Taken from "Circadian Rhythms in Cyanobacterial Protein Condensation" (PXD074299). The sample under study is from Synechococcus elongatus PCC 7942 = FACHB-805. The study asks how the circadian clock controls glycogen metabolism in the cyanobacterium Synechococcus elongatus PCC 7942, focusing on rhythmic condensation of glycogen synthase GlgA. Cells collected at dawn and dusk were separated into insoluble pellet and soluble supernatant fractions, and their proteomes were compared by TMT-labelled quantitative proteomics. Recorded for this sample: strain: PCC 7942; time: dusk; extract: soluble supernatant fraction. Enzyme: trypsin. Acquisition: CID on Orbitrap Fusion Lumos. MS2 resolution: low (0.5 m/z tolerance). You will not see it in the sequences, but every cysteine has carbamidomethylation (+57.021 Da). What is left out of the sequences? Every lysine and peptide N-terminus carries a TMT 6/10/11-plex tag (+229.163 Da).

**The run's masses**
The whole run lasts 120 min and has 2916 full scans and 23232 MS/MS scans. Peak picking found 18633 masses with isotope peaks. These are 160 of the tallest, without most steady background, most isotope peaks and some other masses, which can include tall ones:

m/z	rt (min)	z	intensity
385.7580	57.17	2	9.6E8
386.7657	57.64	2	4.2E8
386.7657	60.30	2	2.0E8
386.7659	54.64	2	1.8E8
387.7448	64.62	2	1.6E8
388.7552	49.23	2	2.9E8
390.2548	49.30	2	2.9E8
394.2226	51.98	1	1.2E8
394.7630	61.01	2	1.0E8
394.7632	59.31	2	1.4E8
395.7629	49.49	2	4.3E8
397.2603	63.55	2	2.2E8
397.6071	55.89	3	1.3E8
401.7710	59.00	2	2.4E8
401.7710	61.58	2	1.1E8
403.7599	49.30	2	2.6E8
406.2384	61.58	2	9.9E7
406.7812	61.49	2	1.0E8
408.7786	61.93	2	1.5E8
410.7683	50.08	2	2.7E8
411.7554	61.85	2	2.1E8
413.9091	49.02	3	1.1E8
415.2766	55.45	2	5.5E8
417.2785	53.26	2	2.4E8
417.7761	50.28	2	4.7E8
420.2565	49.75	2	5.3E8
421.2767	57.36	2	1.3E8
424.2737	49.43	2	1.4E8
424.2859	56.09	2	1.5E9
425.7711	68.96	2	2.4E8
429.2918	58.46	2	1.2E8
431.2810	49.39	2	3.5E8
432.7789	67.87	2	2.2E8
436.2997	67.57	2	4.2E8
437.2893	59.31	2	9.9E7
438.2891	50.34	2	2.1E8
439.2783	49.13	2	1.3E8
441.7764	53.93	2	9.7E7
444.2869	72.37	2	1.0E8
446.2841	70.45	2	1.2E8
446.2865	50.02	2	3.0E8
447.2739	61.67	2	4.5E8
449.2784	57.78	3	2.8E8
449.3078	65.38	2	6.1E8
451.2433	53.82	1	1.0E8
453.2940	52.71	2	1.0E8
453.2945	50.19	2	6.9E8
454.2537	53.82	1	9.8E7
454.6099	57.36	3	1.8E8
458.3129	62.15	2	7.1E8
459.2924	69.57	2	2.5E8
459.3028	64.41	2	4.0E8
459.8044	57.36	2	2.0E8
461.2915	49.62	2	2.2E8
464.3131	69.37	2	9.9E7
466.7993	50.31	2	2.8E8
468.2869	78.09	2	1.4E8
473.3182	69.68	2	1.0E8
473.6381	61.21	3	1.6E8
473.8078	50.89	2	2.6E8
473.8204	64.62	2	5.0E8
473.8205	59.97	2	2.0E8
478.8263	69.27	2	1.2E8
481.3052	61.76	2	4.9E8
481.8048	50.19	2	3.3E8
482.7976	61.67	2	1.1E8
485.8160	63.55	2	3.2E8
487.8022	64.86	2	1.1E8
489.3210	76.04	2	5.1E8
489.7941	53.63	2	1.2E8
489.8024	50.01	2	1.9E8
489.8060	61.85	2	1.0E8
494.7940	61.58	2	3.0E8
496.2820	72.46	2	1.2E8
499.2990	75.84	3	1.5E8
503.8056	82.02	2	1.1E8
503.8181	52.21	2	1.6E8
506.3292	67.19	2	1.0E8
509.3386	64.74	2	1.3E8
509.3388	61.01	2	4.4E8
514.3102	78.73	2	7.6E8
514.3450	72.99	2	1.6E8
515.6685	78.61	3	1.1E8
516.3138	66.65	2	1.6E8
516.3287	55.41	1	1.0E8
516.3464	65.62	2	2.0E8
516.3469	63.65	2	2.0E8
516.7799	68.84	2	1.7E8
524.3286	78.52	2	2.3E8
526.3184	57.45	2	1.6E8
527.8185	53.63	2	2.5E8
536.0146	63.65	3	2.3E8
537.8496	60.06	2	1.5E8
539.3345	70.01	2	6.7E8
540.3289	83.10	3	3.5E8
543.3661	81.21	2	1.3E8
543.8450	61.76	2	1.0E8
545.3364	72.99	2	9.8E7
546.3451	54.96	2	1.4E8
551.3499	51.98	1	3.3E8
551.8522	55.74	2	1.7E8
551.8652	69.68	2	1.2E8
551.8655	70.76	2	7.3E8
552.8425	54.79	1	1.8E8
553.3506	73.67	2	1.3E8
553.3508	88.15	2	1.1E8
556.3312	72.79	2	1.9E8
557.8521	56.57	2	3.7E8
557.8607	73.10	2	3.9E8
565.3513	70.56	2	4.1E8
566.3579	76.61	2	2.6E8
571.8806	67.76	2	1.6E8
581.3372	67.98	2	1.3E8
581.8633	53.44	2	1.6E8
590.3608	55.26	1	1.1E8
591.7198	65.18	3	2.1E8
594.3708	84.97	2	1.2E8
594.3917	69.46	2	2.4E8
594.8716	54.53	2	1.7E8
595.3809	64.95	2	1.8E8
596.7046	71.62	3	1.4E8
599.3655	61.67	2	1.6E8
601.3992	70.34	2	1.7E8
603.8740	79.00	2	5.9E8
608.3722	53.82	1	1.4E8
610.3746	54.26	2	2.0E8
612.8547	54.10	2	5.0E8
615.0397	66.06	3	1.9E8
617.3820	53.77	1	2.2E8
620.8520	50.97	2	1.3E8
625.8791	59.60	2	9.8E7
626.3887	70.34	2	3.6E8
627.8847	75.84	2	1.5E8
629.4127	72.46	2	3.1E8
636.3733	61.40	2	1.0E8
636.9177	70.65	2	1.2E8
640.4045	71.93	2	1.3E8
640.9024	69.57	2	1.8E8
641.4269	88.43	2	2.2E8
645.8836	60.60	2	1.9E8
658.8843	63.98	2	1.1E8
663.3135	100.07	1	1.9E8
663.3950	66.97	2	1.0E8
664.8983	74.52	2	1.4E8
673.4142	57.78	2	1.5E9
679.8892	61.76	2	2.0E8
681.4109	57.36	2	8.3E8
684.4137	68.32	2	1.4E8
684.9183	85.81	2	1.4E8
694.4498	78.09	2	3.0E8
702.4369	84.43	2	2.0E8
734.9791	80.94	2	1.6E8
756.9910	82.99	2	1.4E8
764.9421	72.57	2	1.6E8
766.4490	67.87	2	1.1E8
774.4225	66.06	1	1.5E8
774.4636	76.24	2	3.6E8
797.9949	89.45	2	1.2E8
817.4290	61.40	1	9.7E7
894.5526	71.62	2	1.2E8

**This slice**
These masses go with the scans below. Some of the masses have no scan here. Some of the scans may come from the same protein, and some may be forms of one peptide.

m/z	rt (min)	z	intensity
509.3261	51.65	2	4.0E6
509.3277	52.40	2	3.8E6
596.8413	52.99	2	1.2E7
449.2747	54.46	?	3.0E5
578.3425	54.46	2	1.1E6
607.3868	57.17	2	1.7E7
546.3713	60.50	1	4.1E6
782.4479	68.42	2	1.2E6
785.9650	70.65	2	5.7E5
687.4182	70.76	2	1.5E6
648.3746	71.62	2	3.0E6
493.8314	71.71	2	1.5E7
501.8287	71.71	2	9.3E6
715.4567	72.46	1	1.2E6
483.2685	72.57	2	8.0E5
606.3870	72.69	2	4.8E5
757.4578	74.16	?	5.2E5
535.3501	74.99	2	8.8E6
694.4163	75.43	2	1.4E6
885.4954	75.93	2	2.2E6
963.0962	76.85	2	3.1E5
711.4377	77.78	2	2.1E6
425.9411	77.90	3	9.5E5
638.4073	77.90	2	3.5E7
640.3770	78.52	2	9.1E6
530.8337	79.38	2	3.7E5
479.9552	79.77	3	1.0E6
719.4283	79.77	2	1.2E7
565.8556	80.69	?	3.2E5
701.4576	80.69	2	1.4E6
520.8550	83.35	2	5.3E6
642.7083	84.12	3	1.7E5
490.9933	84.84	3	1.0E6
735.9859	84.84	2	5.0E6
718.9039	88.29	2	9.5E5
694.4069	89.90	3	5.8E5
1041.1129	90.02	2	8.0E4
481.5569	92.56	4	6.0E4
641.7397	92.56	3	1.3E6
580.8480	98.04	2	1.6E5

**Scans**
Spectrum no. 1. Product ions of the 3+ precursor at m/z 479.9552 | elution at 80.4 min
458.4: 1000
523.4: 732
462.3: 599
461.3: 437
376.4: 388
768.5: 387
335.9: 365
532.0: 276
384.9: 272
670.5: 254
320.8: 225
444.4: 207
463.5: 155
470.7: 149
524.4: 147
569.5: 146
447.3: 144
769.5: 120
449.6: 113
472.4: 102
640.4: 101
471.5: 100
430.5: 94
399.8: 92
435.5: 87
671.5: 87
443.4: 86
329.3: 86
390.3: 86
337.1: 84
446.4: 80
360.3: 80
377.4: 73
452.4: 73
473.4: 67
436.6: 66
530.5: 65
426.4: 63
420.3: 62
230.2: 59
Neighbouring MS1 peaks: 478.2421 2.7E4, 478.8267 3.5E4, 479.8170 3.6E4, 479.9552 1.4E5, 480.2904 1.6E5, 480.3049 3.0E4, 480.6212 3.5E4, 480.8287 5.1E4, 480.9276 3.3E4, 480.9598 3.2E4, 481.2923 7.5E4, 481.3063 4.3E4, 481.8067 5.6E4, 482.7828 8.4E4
Assignment: LPEAQFFK, probability 99%
Marked peaks: 320.8 (b4(2+)), 335.9 (y3(2+)), 376.4 (y1), 377.4 (y1 iso1), 384.9 (b5(2+)), 399.8 (y4(2+)), 426.4 (y5-H2O(2+)), 435.5 (y5(2+)), 458.4 (b6(2+)), 523.4 (y2), 524.4 (y2 iso1), 532.0 (b7(2+)), 569.5 (b3), 640.4 (b4), 670.5 (y3), 671.5 (y3 iso1), 768.5 (b5), 769.5 (b5 iso1)

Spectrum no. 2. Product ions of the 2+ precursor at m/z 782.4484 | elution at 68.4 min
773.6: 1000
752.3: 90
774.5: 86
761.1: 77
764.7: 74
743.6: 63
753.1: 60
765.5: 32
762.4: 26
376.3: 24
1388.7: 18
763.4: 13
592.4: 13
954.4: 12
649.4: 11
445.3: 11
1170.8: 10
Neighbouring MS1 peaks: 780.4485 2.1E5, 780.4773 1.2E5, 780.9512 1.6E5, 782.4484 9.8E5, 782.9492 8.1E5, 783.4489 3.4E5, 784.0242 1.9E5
Assignment: no peptide assigned

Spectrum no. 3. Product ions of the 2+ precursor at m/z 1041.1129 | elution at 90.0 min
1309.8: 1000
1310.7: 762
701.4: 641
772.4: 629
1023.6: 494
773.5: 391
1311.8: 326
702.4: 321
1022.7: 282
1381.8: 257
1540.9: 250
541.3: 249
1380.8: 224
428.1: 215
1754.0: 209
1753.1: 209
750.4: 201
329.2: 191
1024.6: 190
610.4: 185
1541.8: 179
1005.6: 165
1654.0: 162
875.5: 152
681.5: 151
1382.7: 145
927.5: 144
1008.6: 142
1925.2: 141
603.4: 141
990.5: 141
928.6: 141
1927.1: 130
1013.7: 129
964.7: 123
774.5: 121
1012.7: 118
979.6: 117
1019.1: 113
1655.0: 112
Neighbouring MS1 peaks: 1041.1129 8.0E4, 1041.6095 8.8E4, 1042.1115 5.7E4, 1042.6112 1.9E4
Assignment: VVLCAPFTTLSSLSK, probability 90%
Marked peaks: 329.2 (b1), 428.1 (b2), 541.3 (b3), 701.4 (b4), 702.4 (b4 iso1), 750.4 (y5), 772.4 (b5), 773.5 (b5 iso1), 964.7 (y7), 1309.8 (y10), 1310.7 (y10 iso1), 1380.8 (y11), 1540.9 (y12), 1541.8 (y12 iso1), 1654.0 (y13), 1655.0 (y13 iso1), 1753.1 (y14), 1754.0 (y14 iso1)

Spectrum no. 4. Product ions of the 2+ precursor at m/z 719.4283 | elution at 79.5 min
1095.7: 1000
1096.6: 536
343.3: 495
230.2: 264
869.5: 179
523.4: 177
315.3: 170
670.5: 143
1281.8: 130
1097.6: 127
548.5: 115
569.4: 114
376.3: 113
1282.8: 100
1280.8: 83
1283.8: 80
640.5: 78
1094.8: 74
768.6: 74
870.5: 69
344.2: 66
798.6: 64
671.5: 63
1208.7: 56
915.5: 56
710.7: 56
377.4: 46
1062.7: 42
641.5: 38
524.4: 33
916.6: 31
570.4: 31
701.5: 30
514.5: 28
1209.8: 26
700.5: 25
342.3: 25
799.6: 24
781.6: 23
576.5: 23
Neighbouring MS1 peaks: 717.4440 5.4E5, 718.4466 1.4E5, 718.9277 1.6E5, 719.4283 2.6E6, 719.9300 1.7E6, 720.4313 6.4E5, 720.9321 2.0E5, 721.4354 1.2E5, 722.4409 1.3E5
The same neutral mass as scan 1, at another charge. Recurring here: scan 1's b3, b4, b5, y1, y2 and y3.
Assignment: LPEAQFFK, probability 99%
Marked peaks: 315.3 (a1), 343.3 (b1), 376.3 (y1), 523.4 (y2), 524.4 (y2 iso1), 548.5 (y7(2+)), 569.4 (b3), 570.4 (b3 iso1), 640.5 (b4), 641.5 (b4 iso1), 670.5 (y3), 671.5 (y3 iso1), 768.6 (b5), 781.6 (y4-NH3), 798.6 (y4), 799.6 (y4 iso1), 869.5 (y5), 870.5 (y5 iso1), 915.5 (b6), 916.6 (b6 iso1), 1062.7 (b7), 1095.7 (y7), 1096.6 (y7 iso1)

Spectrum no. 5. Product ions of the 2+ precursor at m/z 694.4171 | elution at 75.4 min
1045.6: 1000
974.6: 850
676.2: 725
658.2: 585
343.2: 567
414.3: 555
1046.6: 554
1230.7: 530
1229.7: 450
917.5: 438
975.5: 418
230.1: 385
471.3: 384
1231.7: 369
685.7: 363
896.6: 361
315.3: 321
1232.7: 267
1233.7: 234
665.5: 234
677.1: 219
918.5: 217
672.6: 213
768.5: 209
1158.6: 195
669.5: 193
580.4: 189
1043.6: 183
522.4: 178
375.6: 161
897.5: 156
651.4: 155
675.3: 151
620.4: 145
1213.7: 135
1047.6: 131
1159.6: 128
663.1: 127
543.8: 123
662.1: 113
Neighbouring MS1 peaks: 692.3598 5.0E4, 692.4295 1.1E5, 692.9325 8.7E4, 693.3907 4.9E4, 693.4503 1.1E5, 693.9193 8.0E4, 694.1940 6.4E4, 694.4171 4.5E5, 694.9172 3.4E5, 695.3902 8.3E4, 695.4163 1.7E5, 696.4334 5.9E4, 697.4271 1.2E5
Assignment: LAGPTVQFLGR, probability 99%
Marked peaks: 315.3 (a1), 343.2 (b1), 414.3 (b2), 471.3 (b3), 620.4 (y5), 651.4 (b5-H2O), 669.5 (b5), 685.7 (precursor-H2O(2+)), 768.5 (b6), 896.6 (b7), 897.5 (b7 iso1), 917.5 (y8), 918.5 (y8 iso1), 974.6 (y9), 975.5 (y9 iso1), 1043.6 (b8), 1045.6 (y10), 1046.6 (y10 iso1), 1213.7 (b10)

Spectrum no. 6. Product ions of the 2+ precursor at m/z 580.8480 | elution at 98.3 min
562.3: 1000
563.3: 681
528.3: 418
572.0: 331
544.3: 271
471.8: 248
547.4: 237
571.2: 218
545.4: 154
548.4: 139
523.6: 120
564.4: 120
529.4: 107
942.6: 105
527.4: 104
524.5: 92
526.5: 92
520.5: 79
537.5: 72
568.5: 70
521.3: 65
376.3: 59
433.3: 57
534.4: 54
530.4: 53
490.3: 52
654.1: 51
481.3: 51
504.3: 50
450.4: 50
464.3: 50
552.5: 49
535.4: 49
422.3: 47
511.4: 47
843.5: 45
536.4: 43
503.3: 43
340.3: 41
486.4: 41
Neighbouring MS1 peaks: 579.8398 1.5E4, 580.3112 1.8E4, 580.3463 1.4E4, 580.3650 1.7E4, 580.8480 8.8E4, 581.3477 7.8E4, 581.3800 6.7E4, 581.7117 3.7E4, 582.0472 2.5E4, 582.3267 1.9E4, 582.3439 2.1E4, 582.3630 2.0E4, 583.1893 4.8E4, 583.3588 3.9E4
Assignment: no confident match

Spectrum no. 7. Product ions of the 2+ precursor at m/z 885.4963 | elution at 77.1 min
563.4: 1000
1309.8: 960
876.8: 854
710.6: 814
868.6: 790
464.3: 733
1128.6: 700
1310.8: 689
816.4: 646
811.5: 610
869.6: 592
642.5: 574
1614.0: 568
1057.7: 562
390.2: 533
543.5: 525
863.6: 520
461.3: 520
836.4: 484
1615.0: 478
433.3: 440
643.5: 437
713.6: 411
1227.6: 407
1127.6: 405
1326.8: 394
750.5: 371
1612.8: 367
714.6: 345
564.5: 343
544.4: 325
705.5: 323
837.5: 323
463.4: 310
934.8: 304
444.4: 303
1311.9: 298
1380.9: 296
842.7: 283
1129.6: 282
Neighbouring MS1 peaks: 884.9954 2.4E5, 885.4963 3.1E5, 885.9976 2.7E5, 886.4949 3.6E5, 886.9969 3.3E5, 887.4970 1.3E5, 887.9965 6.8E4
Relative to scan 3, the neutral mass is about 311.23 Da lighter. Recurring here: that scan's y5, y10 and y11. Shifted by that mass: scan 3's b4 to 390.2 (b1 here), b5 to 461.3 (b2 here).
Assignment: CAPFTTLSSLSK, probability 99%
Marked peaks: 390.2 (b1), 433.3 (a2), 461.3 (b2), 463.4 (y2), 705.5 (b4), 750.5 (y5), 863.6 (y6), 876.8 (precursor-H2O(2+)), 1309.8 (y10), 1310.8 (y10 iso1), 1380.9 (y11)

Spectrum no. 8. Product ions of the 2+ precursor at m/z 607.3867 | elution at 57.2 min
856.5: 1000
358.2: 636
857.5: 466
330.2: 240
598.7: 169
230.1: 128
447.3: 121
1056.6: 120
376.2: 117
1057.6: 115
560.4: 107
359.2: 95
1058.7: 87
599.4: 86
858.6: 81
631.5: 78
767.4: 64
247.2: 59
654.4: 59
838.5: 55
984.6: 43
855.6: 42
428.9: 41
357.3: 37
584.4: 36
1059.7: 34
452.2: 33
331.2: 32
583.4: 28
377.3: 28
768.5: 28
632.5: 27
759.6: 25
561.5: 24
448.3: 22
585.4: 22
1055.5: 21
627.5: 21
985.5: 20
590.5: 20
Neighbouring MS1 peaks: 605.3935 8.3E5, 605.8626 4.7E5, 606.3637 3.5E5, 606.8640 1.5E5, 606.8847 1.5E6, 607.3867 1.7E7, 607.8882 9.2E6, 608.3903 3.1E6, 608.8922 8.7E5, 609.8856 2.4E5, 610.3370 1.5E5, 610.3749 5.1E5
Assignment: QPQALAK, probability 99%
Marked peaks: 330.2 (a1), 358.2 (b1), 359.2 (b1 iso1), 376.2 (y1), 377.3 (y1 iso1), 428.9 (y6(2+)), 447.3 (y2), 448.3 (y2 iso1), 560.4 (y3), 561.5 (y3 iso1), 583.4 (b3), 599.4 (precursor-NH3(2+)), 631.5 (y4), 632.5 (y4 iso1), 654.4 (b4), 759.6 (y5), 767.4 (b5), 768.5 (b5 iso1), 838.5 (b6), 856.5 (y6), 857.5 (y6 iso1)

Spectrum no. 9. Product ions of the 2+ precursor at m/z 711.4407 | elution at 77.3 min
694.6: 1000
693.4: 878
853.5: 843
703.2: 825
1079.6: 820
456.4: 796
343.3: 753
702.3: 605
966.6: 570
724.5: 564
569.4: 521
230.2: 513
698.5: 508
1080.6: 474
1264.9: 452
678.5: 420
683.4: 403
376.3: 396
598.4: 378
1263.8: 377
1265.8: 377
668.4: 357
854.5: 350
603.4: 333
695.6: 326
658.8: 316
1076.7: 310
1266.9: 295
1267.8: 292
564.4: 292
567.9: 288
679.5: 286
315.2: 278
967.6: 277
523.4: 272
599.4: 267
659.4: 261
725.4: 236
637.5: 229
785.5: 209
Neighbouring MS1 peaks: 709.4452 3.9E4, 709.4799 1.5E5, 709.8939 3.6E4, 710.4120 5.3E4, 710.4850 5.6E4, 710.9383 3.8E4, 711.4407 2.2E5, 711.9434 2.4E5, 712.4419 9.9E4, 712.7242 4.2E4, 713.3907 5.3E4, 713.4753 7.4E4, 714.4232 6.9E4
Assignment: ILIESNFK, probability 99%
Marked peaks: 315.2 (a1), 343.3 (b1), 376.3 (y1), 456.4 (b2), 523.4 (y2), 569.4 (b3), 637.5 (y3), 698.5 (b4), 702.3 (precursor-H2O(2+)), 724.5 (y4), 725.4 (y4 iso1), 785.5 (b5), 853.5 (y5), 854.5 (y5 iso1), 966.6 (y6), 967.6 (y6 iso1), 1079.6 (y7), 1080.6 (y7 iso1)

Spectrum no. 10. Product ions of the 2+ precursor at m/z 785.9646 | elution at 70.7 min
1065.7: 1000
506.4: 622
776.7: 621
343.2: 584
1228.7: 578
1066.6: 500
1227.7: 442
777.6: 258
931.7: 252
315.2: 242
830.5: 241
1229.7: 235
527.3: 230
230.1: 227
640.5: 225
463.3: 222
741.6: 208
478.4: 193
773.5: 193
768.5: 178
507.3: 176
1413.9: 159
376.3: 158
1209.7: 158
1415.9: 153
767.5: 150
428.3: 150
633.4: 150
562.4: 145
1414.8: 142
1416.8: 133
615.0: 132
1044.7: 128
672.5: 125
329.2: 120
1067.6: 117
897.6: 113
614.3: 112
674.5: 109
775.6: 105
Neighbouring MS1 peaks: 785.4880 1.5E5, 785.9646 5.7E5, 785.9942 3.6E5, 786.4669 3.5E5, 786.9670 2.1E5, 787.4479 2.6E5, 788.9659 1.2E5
Assignment: LYPATYAVSK, probability 99%
Marked peaks: 315.2 (a1), 343.2 (b1), 376.3 (y1), 463.3 (y2), 478.4 (a2), 506.4 (b2), 507.3 (b2 iso1), 562.4 (y3), 615.0 (y9(2+)), 633.4 (y4), 674.5 (b4), 775.6 (b5), 776.7 (precursor-H2O(2+)), 897.6 (y6), 1065.7 (y8), 1066.6 (y8 iso1), 1228.7 (y9), 1229.7 (y9 iso1)

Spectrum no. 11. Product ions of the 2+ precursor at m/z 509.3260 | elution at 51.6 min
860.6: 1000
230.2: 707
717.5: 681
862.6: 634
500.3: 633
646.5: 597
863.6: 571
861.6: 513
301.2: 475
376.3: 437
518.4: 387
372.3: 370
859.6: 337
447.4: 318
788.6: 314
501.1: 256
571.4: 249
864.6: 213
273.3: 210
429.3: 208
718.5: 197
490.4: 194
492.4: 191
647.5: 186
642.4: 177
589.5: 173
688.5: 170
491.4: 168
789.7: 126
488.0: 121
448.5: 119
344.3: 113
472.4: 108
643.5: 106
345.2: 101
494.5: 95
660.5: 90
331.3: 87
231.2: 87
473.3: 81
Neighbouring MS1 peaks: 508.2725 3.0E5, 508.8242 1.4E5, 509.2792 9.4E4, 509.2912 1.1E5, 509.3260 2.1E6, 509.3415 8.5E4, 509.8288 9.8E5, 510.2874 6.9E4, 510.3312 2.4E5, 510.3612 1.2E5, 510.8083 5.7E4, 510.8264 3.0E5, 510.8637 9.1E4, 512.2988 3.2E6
Assignment: AAGAAAK, probability 99%
Marked peaks: 273.3 (a1), 301.2 (b1), 344.3 (a2), 372.3 (b2), 376.3 (y1), 429.3 (b3), 447.4 (y2), 448.5 (y2 iso1), 472.4 (a4), 518.4 (y3), 571.4 (b5), 589.5 (y4), 642.4 (b6), 646.5 (y5), 647.5 (y5 iso1), 717.5 (y6), 718.5 (y6 iso1)

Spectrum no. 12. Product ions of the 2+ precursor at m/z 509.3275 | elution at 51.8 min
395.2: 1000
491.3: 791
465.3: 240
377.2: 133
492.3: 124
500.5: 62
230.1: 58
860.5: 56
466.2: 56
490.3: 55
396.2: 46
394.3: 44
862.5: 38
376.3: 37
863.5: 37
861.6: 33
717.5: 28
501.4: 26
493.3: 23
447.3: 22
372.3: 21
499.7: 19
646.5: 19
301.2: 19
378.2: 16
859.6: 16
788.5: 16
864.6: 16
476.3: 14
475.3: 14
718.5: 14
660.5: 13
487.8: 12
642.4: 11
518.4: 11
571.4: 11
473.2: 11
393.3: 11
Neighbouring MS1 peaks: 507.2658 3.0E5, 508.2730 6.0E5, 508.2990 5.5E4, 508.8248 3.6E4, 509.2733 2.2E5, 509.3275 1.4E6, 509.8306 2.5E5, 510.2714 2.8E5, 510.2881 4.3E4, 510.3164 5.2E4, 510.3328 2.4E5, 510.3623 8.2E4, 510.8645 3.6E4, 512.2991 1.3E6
The same precursor as scan 11 and at about the same time. Recurring here: that scan's b2, b6, y1, y2, y3 and y6.
Assignment: AAGAAAK, probability 90%
Marked peaks: 372.3 (b2), 376.3 (y1), 447.3 (y2), 518.4 (y3), 642.4 (b6), 717.5 (y6), 718.5 (y6 iso1)

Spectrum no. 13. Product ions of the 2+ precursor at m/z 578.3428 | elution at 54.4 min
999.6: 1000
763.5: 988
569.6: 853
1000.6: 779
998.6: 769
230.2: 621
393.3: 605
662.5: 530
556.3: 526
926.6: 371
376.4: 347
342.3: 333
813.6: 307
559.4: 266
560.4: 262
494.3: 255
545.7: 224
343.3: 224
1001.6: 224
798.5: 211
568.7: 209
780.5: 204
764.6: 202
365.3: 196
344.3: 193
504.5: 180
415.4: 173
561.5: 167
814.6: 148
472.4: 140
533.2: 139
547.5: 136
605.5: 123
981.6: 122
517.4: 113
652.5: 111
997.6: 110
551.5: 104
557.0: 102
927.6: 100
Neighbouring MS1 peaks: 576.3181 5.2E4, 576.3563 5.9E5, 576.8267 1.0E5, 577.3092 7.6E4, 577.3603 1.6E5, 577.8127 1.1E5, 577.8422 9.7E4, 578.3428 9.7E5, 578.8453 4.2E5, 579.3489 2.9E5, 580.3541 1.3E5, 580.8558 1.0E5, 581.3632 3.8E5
Assignment: unidentified

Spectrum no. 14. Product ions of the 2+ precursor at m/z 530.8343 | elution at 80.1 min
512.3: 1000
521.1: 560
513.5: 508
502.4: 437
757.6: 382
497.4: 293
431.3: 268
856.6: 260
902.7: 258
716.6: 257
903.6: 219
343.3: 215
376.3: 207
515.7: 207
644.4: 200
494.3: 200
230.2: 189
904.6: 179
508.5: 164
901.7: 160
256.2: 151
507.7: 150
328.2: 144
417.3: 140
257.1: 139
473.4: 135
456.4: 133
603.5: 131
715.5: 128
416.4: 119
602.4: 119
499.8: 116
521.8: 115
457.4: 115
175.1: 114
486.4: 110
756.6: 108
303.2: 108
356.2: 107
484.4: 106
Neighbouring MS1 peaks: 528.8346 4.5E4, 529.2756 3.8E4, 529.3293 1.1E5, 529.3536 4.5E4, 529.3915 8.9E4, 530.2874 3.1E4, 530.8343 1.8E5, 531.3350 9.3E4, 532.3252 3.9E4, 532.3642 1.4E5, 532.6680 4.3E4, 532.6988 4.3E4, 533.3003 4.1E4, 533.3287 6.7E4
Assignment: none found

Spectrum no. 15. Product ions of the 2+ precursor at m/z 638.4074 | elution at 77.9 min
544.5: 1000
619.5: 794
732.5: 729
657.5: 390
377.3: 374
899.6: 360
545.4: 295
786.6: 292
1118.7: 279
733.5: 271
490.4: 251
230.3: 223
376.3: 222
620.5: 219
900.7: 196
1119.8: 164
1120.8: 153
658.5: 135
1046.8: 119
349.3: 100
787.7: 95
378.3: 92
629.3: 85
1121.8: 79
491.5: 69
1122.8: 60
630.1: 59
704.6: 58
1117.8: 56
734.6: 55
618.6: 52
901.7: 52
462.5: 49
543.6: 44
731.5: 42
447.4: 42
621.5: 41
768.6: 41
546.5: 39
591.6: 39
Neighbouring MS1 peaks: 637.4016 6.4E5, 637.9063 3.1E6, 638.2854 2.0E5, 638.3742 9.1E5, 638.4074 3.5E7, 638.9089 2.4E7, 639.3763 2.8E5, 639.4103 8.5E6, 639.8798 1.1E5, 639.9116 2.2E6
Assignment: FIELPAK, probability 99%
Marked peaks: 349.3 (a1), 376.3 (y1), 377.3 (b1), 378.3 (b1 iso1), 447.4 (y2), 462.5 (a2), 490.4 (b2), 491.5 (b2 iso1), 544.5 (y3), 545.4 (y3 iso1), 591.6 (a3), 619.5 (b3), 620.5 (b3 iso1), 629.3 (precursor-H2O(2+)), 657.5 (y4), 658.5 (y4 iso1), 704.6 (a4), 732.5 (b4), 733.5 (b4 iso1), 768.6 (y5-H2O), 786.6 (y5), 787.7 (y5 iso1), 899.6 (y6), 900.7 (y6 iso1)

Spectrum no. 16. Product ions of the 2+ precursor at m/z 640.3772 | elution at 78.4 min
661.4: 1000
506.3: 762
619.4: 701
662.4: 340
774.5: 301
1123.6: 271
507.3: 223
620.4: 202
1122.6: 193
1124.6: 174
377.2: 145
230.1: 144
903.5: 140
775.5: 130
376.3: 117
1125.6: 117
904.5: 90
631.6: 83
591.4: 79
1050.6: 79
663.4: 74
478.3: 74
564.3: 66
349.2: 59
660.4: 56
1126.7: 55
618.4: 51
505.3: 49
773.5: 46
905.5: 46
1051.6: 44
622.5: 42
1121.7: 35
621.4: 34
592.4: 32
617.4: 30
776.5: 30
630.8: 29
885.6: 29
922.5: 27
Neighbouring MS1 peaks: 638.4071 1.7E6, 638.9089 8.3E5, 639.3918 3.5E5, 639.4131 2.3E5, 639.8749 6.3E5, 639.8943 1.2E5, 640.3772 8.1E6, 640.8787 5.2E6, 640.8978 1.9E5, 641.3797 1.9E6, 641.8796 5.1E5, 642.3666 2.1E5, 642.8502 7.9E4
Assignment: FELPGMK, probability 99%
Marked peaks: 349.2 (a1), 376.3 (y1), 377.2 (b1), 478.3 (a2), 506.3 (b2), 507.3 (y2), 564.3 (y3), 591.4 (a3), 619.4 (b3), 620.4 (b3 iso1), 631.6 (precursor-H2O(2+)), 661.4 (y4), 662.4 (y4 iso1), 773.5 (b5), 774.5 (y5), 775.5 (y5 iso1), 885.6 (y6-H2O), 903.5 (y6)

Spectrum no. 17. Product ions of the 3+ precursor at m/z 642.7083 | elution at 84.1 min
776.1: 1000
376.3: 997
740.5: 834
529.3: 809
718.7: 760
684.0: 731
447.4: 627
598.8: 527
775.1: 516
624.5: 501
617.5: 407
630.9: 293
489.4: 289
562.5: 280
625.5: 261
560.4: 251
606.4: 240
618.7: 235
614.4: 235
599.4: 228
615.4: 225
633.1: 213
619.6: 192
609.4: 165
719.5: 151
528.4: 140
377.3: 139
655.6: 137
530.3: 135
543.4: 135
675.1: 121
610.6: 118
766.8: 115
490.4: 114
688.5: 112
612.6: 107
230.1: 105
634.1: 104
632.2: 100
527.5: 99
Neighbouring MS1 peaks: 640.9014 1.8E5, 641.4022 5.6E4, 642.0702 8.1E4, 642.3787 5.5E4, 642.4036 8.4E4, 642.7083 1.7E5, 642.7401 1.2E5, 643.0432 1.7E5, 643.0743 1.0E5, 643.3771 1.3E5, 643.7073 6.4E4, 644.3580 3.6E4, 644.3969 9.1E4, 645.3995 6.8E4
Assignment: TSFLGTVNM[Oxidation]LGLAK, probability 90%
Marked peaks: 376.3 (y1), 377.3 (y1 iso1), 447.4 (y2), 543.4 (y3-NH3), 560.4 (y3), 598.8 (b9(2+)), 617.5 (y4), 655.6 (b10(2+)), 675.1 (b11-H2O(2+)), 684.0 (b11(2+)), 740.5 (b12(2+)), 776.1 (b13(2+))

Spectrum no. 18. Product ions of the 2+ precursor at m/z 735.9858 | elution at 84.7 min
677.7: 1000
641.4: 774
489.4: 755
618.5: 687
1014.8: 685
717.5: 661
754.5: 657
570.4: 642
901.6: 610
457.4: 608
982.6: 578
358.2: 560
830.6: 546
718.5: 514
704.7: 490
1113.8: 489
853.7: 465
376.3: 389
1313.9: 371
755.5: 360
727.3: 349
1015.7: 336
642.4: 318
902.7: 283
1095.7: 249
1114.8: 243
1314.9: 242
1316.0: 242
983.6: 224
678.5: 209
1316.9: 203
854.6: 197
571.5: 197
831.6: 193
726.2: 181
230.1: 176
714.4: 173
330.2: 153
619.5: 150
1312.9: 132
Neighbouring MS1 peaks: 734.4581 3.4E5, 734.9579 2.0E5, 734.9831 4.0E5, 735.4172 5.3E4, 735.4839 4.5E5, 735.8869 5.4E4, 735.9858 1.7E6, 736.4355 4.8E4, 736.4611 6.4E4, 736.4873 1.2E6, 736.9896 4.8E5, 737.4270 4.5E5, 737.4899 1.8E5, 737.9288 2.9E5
Assignment: QVLALVELK, probability 99%
Marked peaks: 330.2 (a1), 358.2 (b1), 376.3 (y1), 457.4 (b2), 489.4 (y2), 570.4 (b3), 571.5 (b3 iso1), 618.5 (y3), 619.5 (y3 iso1), 641.4 (b4), 642.4 (b4 iso1), 717.5 (y4), 727.3 (precursor-H2O(2+)), 754.5 (b5), 755.5 (b5 iso1), 830.6 (y5), 831.6 (y5 iso1), 853.7 (b6), 854.6 (b6 iso1), 901.6 (y6), 902.7 (y6 iso1), 982.6 (b7), 983.6 (b7 iso1), 1014.8 (y7), 1015.7 (y7 iso1), 1095.7 (b8), 1113.8 (y8), 1114.8 (y8 iso1)

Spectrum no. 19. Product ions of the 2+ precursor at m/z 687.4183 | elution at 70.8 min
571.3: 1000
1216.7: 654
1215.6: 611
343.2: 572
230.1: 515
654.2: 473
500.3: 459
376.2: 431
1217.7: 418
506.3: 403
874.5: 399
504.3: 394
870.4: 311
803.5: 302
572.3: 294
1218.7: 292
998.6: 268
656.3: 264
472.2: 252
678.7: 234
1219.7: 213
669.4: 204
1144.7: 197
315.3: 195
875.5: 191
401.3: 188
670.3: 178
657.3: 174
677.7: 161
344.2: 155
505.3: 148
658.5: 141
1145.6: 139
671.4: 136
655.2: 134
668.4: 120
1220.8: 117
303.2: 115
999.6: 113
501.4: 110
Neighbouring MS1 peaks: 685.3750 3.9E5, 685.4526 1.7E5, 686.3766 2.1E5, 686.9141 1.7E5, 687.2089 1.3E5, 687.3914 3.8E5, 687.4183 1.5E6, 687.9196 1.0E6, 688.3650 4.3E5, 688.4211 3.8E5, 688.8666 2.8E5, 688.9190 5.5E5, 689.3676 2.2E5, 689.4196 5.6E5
Assignment: GGGVALWQK, probability 99%
Marked peaks: 344.2 (b2), 376.2 (y1), 401.3 (b3), 500.3 (b4), 501.4 (b4 iso1), 504.3 (y2), 505.3 (y2 iso1), 571.3 (b5), 572.3 (b5 iso1), 678.7 (precursor-H2O(2+)), 803.5 (y4), 870.4 (b7), 874.5 (y5), 875.5 (y5 iso1), 998.6 (b8), 999.6 (b8 iso1)

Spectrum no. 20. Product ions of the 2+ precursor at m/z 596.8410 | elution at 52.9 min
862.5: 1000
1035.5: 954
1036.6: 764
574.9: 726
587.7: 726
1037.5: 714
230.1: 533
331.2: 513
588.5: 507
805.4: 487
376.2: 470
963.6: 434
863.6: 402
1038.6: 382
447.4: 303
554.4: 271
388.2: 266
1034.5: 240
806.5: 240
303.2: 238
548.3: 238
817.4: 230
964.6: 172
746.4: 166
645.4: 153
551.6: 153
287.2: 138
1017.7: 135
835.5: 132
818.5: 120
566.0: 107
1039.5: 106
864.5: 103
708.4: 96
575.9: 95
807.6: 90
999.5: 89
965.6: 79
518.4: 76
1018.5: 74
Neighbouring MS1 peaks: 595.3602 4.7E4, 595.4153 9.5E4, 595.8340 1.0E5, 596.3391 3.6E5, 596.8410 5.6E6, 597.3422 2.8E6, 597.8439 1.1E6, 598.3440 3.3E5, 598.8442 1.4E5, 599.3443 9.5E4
Assignment: TGPCTAK, probability 99%
Marked peaks: 303.2 (a1), 331.2 (b1), 376.2 (y1), 388.2 (b2), 447.4 (y2), 548.3 (y3), 587.7 (precursor-H2O(2+)), 645.4 (b4), 708.4 (y4), 746.4 (b5), 805.4 (y5), 806.5 (y5 iso1), 817.4 (b6), 818.5 (b6 iso1), 862.5 (y6), 863.6 (y6 iso1)

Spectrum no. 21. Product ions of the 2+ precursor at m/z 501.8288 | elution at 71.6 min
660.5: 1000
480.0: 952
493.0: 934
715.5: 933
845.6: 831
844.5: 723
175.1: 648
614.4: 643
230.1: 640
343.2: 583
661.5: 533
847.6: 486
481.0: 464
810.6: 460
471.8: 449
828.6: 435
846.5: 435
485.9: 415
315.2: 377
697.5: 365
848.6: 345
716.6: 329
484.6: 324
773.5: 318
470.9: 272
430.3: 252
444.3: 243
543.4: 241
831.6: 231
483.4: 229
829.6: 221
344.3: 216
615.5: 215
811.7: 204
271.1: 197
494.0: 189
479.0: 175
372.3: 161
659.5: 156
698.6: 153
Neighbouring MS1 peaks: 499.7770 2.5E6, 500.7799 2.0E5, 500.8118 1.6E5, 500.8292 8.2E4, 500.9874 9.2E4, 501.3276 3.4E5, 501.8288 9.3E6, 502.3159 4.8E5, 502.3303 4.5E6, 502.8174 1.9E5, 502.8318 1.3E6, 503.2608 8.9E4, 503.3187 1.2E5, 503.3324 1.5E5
Assignment: ISLATLR, probability 99%
Marked peaks: 175.1 (y1), 271.1 (y2-NH3), 315.2 (a1), 343.2 (b1), 372.3 (y3-NH3), 430.3 (b2), 493.0 (precursor-H2O(2+)), 543.4 (b3), 614.4 (b4), 615.5 (b4 iso1), 660.5 (y6), 661.5 (y6 iso1), 715.5 (b5), 716.6 (b5 iso1), 828.6 (b6), 829.6 (b6 iso1)

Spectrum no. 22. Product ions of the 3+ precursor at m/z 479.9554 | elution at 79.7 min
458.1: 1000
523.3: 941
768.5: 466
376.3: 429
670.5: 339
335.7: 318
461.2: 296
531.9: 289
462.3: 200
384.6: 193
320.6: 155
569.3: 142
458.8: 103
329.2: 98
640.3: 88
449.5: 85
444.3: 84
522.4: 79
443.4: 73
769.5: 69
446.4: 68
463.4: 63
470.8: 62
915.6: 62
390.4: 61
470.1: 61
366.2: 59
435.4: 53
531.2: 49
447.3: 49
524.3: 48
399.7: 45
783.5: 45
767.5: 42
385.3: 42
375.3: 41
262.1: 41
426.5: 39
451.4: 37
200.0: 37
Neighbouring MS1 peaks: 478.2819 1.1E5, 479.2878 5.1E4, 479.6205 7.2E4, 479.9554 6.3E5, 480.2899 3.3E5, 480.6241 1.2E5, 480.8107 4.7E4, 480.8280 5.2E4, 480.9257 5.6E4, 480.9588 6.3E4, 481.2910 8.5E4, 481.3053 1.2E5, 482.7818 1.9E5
Same precursor as scan 1. Shared peaks include that scan's b6(2+), b7(2+), y1, y2, y3, y3(2+), y4(2+) and y5(2+).
Assignment: LPEAQFFK, probability 99%
Marked peaks: 262.1 (y2(2+)), 320.6 (b4(2+)), 335.7 (y3(2+)), 376.3 (y1), 384.6 (b5(2+)), 399.7 (y4(2+)), 435.4 (y5(2+)), 449.5 (b6-H2O(2+)), 458.1 (b6(2+)), 523.3 (y2), 524.3 (y2 iso1), 531.9 (b7(2+)), 569.3 (b3), 640.3 (b4), 670.5 (y3), 768.5 (b5), 769.5 (b5 iso1), 915.6 (b6)

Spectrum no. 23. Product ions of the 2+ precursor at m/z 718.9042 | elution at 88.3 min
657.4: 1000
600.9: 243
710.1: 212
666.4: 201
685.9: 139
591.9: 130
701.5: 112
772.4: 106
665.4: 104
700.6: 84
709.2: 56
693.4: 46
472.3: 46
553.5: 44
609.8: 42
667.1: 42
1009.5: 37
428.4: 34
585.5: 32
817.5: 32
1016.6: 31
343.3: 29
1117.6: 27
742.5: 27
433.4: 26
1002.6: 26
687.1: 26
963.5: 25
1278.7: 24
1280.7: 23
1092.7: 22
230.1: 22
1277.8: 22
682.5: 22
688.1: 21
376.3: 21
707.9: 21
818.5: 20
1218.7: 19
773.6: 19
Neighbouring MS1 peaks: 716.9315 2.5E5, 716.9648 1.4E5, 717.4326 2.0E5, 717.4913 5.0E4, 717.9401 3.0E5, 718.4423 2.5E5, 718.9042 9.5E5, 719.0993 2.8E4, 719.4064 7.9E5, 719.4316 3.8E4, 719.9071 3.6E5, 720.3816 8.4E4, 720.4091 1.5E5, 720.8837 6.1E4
Relative to scan 3, this peptide measures about 644.42 Da lighter. Recurring here: scan 3's b2, b4 and b5. Shifted by that mass: that scan's y10 to 665.4 (y6 here), y13 to 1009.5 (y9 here).
Assignment: VVLCAPFTTLS, probability 99%
Marked peaks: 428.4 (b2), 665.4 (y6), 701.5 (b4), 710.1 (precursor-H2O(2+)), 772.4 (b5), 773.6 (b5 iso1), 1009.5 (y9), 1016.6 (b7), 1117.6 (b8), 1218.7 (b9)

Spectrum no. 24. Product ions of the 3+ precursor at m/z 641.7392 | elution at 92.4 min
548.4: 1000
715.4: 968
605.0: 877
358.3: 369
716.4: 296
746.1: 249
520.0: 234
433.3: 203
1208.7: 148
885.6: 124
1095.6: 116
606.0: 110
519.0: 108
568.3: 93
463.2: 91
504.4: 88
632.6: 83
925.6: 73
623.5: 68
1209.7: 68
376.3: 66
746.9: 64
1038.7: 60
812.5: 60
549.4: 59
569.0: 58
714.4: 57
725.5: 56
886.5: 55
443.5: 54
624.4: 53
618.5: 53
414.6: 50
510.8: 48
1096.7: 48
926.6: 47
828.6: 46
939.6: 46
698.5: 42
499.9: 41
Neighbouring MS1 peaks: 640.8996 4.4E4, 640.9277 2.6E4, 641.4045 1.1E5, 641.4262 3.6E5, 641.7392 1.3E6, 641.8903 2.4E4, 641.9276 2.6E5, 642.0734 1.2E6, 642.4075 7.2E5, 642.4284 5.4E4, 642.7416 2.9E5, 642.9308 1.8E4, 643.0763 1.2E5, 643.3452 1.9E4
Assignment: LLAEVGLIGLPNAGK, probability 99%
Marked peaks: 358.3 (y1-H2O or y5(2+)), 376.3 (y1), 433.3 (y2), 443.5 (y7(2+)), 463.2 (b7(2+)), 499.9 (y8(2+)), 504.4 (y3), 510.8 (b8-H2O(2+)), 520.0 (b8(2+)), 548.4 (b9(2+)), 605.0 (b10(2+)), 618.5 (y4), 715.4 (y5), 716.4 (y5 iso1), 725.5 (y13-H2O(2+)), 746.1 (b13(2+)), 812.5 (b6), 828.6 (y6), 885.6 (y7), 886.5 (y7 iso1), 925.6 (b7), 926.6 (b7 iso1), 1038.7 (b8), 1095.6 (b9), 1096.7 (b9 iso1), 1208.7 (b10), 1209.7 (b10 iso1)

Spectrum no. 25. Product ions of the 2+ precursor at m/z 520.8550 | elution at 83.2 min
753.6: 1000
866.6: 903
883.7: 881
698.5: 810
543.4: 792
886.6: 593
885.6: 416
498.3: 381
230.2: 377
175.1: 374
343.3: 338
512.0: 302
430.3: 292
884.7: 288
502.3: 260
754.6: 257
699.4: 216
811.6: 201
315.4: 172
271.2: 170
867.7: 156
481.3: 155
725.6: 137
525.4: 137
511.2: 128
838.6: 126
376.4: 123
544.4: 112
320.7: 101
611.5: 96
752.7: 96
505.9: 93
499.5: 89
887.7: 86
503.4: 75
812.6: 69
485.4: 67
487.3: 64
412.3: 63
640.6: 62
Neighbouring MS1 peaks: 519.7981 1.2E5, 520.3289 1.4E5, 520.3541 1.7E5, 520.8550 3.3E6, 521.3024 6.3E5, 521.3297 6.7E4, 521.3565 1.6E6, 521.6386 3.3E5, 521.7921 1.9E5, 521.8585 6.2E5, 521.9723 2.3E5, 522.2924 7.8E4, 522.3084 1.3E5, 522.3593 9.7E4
Assignment: LSLPLIR, probability 50% / LSLPLLR, probability 50%
Marked peaks for the first candidate: 175.1 (y1), 271.2 (y2-NH3), 315.4 (a1), 343.3 (b1), 412.3 (b2-H2O), 430.3 (b2), 481.3 (y4-NH3), 498.3 (y4), 499.5 (y4 iso1), 512.0 (precursor-H2O(2+)), 525.4 (b3-H2O), 543.4 (b3), 544.4 (b3 iso1), 611.5 (y5), 640.6 (b4), 698.5 (y6), 699.4 (y6 iso1), 753.6 (b5), 754.6 (b5 iso1), 838.6 (a6), 866.6 (b6), 867.7 (b6 iso1)

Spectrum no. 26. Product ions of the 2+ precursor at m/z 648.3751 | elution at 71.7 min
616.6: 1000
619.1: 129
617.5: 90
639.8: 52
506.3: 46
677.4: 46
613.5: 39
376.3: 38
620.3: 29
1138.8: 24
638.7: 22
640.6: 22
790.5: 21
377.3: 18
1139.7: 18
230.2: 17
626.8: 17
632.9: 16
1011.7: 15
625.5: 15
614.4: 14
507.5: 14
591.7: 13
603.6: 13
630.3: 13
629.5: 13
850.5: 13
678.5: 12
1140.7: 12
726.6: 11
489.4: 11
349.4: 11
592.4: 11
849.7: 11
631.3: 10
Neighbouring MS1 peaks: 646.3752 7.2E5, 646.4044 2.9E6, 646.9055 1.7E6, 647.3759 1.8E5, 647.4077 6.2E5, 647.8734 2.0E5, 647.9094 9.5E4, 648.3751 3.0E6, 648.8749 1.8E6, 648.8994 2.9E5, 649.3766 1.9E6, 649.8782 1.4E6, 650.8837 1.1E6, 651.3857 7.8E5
Against scan 16, the neutral mass is about 16.00 Da heavier. The peaks in common include that scan's y1. Moved by the same mass: scan 16's y4 to 677.4, y5 to 790.5.
Assignment: FELPGM[Oxidation]K, probability 80% / FELP[Oxidation]GMK, probability 15%
Marked peaks for the first candidate: 376.3 (y1), 677.4 (y4), 678.5 (y4 iso1), 790.5 (y5)

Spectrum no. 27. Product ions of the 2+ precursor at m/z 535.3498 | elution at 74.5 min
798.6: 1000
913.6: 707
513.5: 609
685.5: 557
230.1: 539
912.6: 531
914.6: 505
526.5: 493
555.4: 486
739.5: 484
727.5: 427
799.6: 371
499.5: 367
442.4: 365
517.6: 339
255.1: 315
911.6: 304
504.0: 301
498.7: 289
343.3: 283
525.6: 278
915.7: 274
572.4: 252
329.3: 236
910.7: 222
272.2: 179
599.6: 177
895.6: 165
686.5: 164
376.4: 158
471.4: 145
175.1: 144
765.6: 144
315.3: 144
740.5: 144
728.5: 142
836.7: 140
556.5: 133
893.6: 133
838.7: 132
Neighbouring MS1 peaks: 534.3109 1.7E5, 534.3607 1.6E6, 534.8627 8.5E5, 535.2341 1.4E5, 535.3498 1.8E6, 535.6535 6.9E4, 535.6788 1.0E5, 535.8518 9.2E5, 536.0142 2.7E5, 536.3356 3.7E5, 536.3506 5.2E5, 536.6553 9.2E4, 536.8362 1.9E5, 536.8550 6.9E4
Assignment: LQTLLPR, probability 99%
Marked peaks: 175.1 (y1), 272.2 (y2), 315.3 (a1), 343.3 (b1), 471.4 (b2), 526.5 (precursor-H2O(2+)), 555.4 (b3-NH3), 556.5 (b3-NH3 iso1), 572.4 (b3), 599.6 (y5), 685.5 (b4), 686.5 (b4 iso1), 727.5 (y6), 728.5 (y6 iso1), 798.6 (b5), 799.6 (b5 iso1), 895.6 (b6)

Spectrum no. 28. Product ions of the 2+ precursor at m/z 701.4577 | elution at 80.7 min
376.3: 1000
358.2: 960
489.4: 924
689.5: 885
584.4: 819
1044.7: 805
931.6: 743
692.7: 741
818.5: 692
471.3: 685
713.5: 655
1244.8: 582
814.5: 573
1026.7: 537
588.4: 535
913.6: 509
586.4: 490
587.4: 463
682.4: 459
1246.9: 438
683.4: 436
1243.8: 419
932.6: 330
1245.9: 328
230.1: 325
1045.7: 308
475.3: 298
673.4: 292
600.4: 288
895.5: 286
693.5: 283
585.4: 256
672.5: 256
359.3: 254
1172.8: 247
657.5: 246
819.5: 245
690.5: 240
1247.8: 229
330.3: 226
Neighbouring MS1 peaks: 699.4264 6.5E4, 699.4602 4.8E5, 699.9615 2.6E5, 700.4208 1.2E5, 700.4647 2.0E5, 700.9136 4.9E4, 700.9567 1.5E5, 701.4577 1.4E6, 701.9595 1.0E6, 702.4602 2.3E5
Assignment: QLLETVLK, probability 99%
Marked peaks: 330.3 (a1), 358.2 (b1), 359.3 (b1 iso1), 376.3 (y1), 471.3 (b2), 489.4 (y2), 584.4 (b3), 585.4 (b3 iso1), 588.4 (y3), 672.5 (y4-NH3), 689.5 (y4), 690.5 (y4 iso1), 692.7 (precursor-H2O(2+)), 713.5 (b4), 814.5 (b5), 818.5 (y5), 819.5 (y5 iso1), 895.5 (b6-H2O), 913.6 (b6), 931.6 (y6), 932.6 (y6 iso1), 1026.7 (b7), 1044.7 (y7), 1045.7 (y7 iso1)

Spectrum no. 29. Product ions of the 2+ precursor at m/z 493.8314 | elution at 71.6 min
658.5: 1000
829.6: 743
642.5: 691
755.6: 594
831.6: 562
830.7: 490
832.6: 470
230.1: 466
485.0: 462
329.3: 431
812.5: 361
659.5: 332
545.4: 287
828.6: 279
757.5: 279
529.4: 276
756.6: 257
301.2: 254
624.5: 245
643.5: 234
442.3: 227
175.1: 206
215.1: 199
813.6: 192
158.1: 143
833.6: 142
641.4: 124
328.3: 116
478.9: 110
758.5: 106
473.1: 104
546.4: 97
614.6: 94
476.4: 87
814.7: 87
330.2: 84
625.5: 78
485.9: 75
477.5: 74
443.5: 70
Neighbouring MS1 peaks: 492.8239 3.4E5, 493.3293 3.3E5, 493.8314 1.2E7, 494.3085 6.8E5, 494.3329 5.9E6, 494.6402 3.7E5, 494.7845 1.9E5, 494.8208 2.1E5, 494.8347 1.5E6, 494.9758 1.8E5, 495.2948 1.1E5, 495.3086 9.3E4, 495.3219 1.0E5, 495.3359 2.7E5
Assignment: VISIIGR, probability 99%
Marked peaks: 158.1 (y1-NH3), 175.1 (y1), 215.1 (y2-NH3), 230.1 (y4(2+)), 301.2 (a1), 328.3 (y3-NH3), 329.3 (b1), 442.3 (b2), 443.5 (b2 iso1), 485.0 (precursor-H2O(2+)), 529.4 (b3), 545.4 (y5), 546.4 (y5 iso1), 624.5 (b4-H2O), 625.5 (b4-H2O iso1), 641.4 (y6-NH3), 642.5 (b4), 643.5 (b4 iso1), 658.5 (y6), 659.5 (y6 iso1), 755.6 (b5), 756.6 (b5 iso1), 812.5 (b6), 813.6 (b6 iso1)

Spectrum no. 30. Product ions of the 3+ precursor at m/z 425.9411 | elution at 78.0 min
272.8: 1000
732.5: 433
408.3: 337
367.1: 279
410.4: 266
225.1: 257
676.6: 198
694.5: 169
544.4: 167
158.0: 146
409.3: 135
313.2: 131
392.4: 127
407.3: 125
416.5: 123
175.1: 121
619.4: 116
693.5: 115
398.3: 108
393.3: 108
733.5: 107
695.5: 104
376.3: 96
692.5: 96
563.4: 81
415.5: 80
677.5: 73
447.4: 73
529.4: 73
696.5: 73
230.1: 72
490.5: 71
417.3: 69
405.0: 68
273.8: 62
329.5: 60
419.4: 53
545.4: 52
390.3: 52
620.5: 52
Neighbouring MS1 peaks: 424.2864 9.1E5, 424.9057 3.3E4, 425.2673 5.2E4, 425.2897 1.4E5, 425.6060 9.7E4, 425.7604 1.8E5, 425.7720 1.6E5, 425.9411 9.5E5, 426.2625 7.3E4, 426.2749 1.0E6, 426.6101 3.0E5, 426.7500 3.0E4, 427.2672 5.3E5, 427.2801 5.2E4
Same neutral mass as scan 15, in a different charge state and at about the same time. The peaks in common include that scan's b2, b3, b4, y1, y2 and y3.
Assignment: FIELPAK, probability 98%
Marked peaks: 272.8 (y3(2+)), 329.5 (y4(2+)), 367.1 (b4(2+)), 376.3 (y1), 415.5 (b5(2+)), 447.4 (y2), 490.5 (b2), 544.4 (y3), 545.4 (y3 iso1), 619.4 (b3), 620.5 (b3 iso1), 732.5 (b4), 733.5 (b4 iso1)

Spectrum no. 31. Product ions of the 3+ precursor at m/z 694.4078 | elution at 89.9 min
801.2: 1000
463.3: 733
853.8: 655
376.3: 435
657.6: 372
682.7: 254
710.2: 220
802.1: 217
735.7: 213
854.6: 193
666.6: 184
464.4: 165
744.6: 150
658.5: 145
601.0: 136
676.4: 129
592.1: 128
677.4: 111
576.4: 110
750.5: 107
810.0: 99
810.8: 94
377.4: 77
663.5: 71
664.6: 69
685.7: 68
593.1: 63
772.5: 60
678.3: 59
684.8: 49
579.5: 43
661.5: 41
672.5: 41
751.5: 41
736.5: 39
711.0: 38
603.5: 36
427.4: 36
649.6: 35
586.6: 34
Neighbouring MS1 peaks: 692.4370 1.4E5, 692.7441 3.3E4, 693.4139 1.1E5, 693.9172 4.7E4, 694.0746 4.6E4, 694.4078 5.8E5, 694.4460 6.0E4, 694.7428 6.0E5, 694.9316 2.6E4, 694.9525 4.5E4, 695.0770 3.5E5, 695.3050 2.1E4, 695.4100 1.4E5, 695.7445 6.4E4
Relative to scan 7, this peptide measures about 311.22 Da heavier. Recurring here: scan 7's y2 and y5. Moved by the same mass: that scan's b2 to 772.5 (b5 here).
Assignment: VVLCAPFTTLSSLSK, probability 90%
Marked peaks: 376.3 (y1), 377.4 (y1 iso1), 463.3 (y2), 464.4 (y2 iso1), 576.4 (y3), 601.0 (b9-H2O(2+)), 657.6 (b10-H2O(2+)), 663.5 (y4), 666.6 (b10(2+)), 710.2 (b11(2+)), 744.6 (b12-H2O(2+)), 750.5 (y5), 751.5 (y5 iso1), 772.5 (b5), 801.2 (b13-H2O(2+)), 810.0 (b13(2+)), 853.8 (b14(2+))

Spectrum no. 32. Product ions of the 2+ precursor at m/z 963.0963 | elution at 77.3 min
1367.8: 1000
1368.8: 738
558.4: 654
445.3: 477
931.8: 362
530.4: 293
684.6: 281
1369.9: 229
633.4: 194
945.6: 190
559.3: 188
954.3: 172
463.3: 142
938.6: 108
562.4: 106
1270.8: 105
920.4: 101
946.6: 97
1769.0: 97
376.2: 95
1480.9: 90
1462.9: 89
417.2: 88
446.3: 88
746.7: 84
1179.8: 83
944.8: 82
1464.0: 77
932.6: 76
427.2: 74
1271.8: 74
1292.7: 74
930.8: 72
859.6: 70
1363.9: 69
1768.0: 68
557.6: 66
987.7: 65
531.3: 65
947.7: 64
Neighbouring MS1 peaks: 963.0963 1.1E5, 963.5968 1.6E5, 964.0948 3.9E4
Assignment: SQLPPSVQLIAVSK, probability 99%
Marked peaks: 376.2 (y1), 417.2 (a2), 427.2 (b2-H2O), 445.3 (b2), 463.3 (y2), 530.4 (a3), 558.4 (b3), 559.3 (b3 iso1), 562.4 (y3), 633.4 (y4), 684.6 (y11(2+)), 746.7 (y5), 859.6 (y6), 938.6 (b7), 954.3 (precursor-H2O(2+)), 987.7 (y7), 1179.8 (b9), 1270.8 (y10), 1271.8 (y10 iso1), 1292.7 (b10), 1363.9 (b11), 1367.8 (y11), 1368.8 (y11 iso1), 1462.9 (b12), 1480.9 (y12)

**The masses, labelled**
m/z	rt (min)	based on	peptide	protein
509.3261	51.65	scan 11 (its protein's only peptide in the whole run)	AAGAAAK	Phosphoglucomutase (Q31NS1) (rests on one peptide)
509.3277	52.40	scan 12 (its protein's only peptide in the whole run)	AAGAAAK	Phosphoglucomutase (Q31NS1) (rests on one peptide)
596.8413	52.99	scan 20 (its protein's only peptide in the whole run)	TGPCTAK	lpxD (rests on one peptide)
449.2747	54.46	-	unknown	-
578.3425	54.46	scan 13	unknown	-
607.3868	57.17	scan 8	QPQALAK	4-alpha-glucanotransferase (Q31PH0)
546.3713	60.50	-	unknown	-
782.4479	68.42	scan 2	unknown	-
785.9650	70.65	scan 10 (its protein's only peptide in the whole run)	LYPATYAVSK	Glucose-1-phosphate thymidylyltransferase (Q31LD8) (rests on one peptide)
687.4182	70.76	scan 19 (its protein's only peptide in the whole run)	GGGVALWQK	Plastid lipid-associated protein/fibrillin conserved domain-containing protein (Q31RE6) (rests on one peptide)
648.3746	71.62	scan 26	FELPGM[Oxidation]K (site uncertain)	4-alpha-glucanotransferase (Q31PH0)
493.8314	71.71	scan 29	VISIIGR	ppk
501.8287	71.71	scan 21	ISLATLR	Zinc metalloprotease (Q31L58)
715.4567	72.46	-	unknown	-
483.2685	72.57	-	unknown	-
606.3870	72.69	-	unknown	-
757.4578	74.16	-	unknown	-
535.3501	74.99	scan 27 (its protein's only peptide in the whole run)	LQTLLPR	Nuclease (Q31L84) (rests on one peptide)
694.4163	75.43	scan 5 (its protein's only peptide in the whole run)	LAGPTVQFLGR	Probable glycosyltransferase (Q31LL4) (rests on one peptide)
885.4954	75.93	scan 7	CAPFTTLSSLSK	tpiA
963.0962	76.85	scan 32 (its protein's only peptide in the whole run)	SQLPPSVQLIAVSK	Pyridoxal phosphate homeostasis protein (Q31LH9) (rests on one peptide)
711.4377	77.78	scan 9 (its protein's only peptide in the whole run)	ILIESNFK	Membrane-associated protein (Q31ND1) (rests on one peptide)
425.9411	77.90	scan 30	FIELPAK	ppk
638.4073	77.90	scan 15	FIELPAK	ppk
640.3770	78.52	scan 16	FELPGMK	4-alpha-glucanotransferase (Q31PH0)
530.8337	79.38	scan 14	unknown	-
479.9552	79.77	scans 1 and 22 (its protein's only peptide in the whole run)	LPEAQFFK	pyrF (rests on one peptide)
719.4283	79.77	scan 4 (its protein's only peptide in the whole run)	LPEAQFFK	pyrF (rests on one peptide)
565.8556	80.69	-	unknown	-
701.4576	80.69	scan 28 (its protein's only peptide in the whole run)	QLLETVLK	Transporter (Q8GIR6) (rests on one peptide)
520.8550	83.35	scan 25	LSLPLIR (I or L uncertain)	HlyC/CorC family transporter (Q31RV0)
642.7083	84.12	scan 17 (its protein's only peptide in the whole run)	TSFLGTVNM[Oxidation]LGLAK	UDP-glucuronate decarboxylase (Q31P40) (rests on one peptide)
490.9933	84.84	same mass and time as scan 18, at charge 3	QVLALVELK	ppk
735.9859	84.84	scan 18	QVLALVELK	ppk
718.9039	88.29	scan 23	VVLCAPFTTLS	tpiA
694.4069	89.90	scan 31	VVLCAPFTTLSSLSK	tpiA
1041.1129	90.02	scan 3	VVLCAPFTTLSSLSK	tpiA
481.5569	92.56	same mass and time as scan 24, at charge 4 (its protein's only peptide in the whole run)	LLAEVGLIGLPNAGK	obg (rests on one peptide)
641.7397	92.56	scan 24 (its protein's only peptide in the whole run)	LLAEVGLIGLPNAGK	obg (rests on one peptide)
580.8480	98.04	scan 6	unknown	-

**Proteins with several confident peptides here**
- Scans 3, 7, 23 and 31: 3 peptides of Triosephosphate isomerase (tpiA, Q31NS8). These scans cover residues 60-74 of its 263 residues.
- Scans 8, 16 and 26: 2 peptides of 4-alpha-glucanotransferase (Synpcc7942_1019, Q31PH0). These scans cover residues 170-176 and 360-366 of its 499 residues.
- Scans 15, 18, 29 and 30: 3 peptides of Polyphosphate kinase (ppk, Q31MX3). These scans cover residues 208-214, 440-448 and 627-633 of its 731 residues.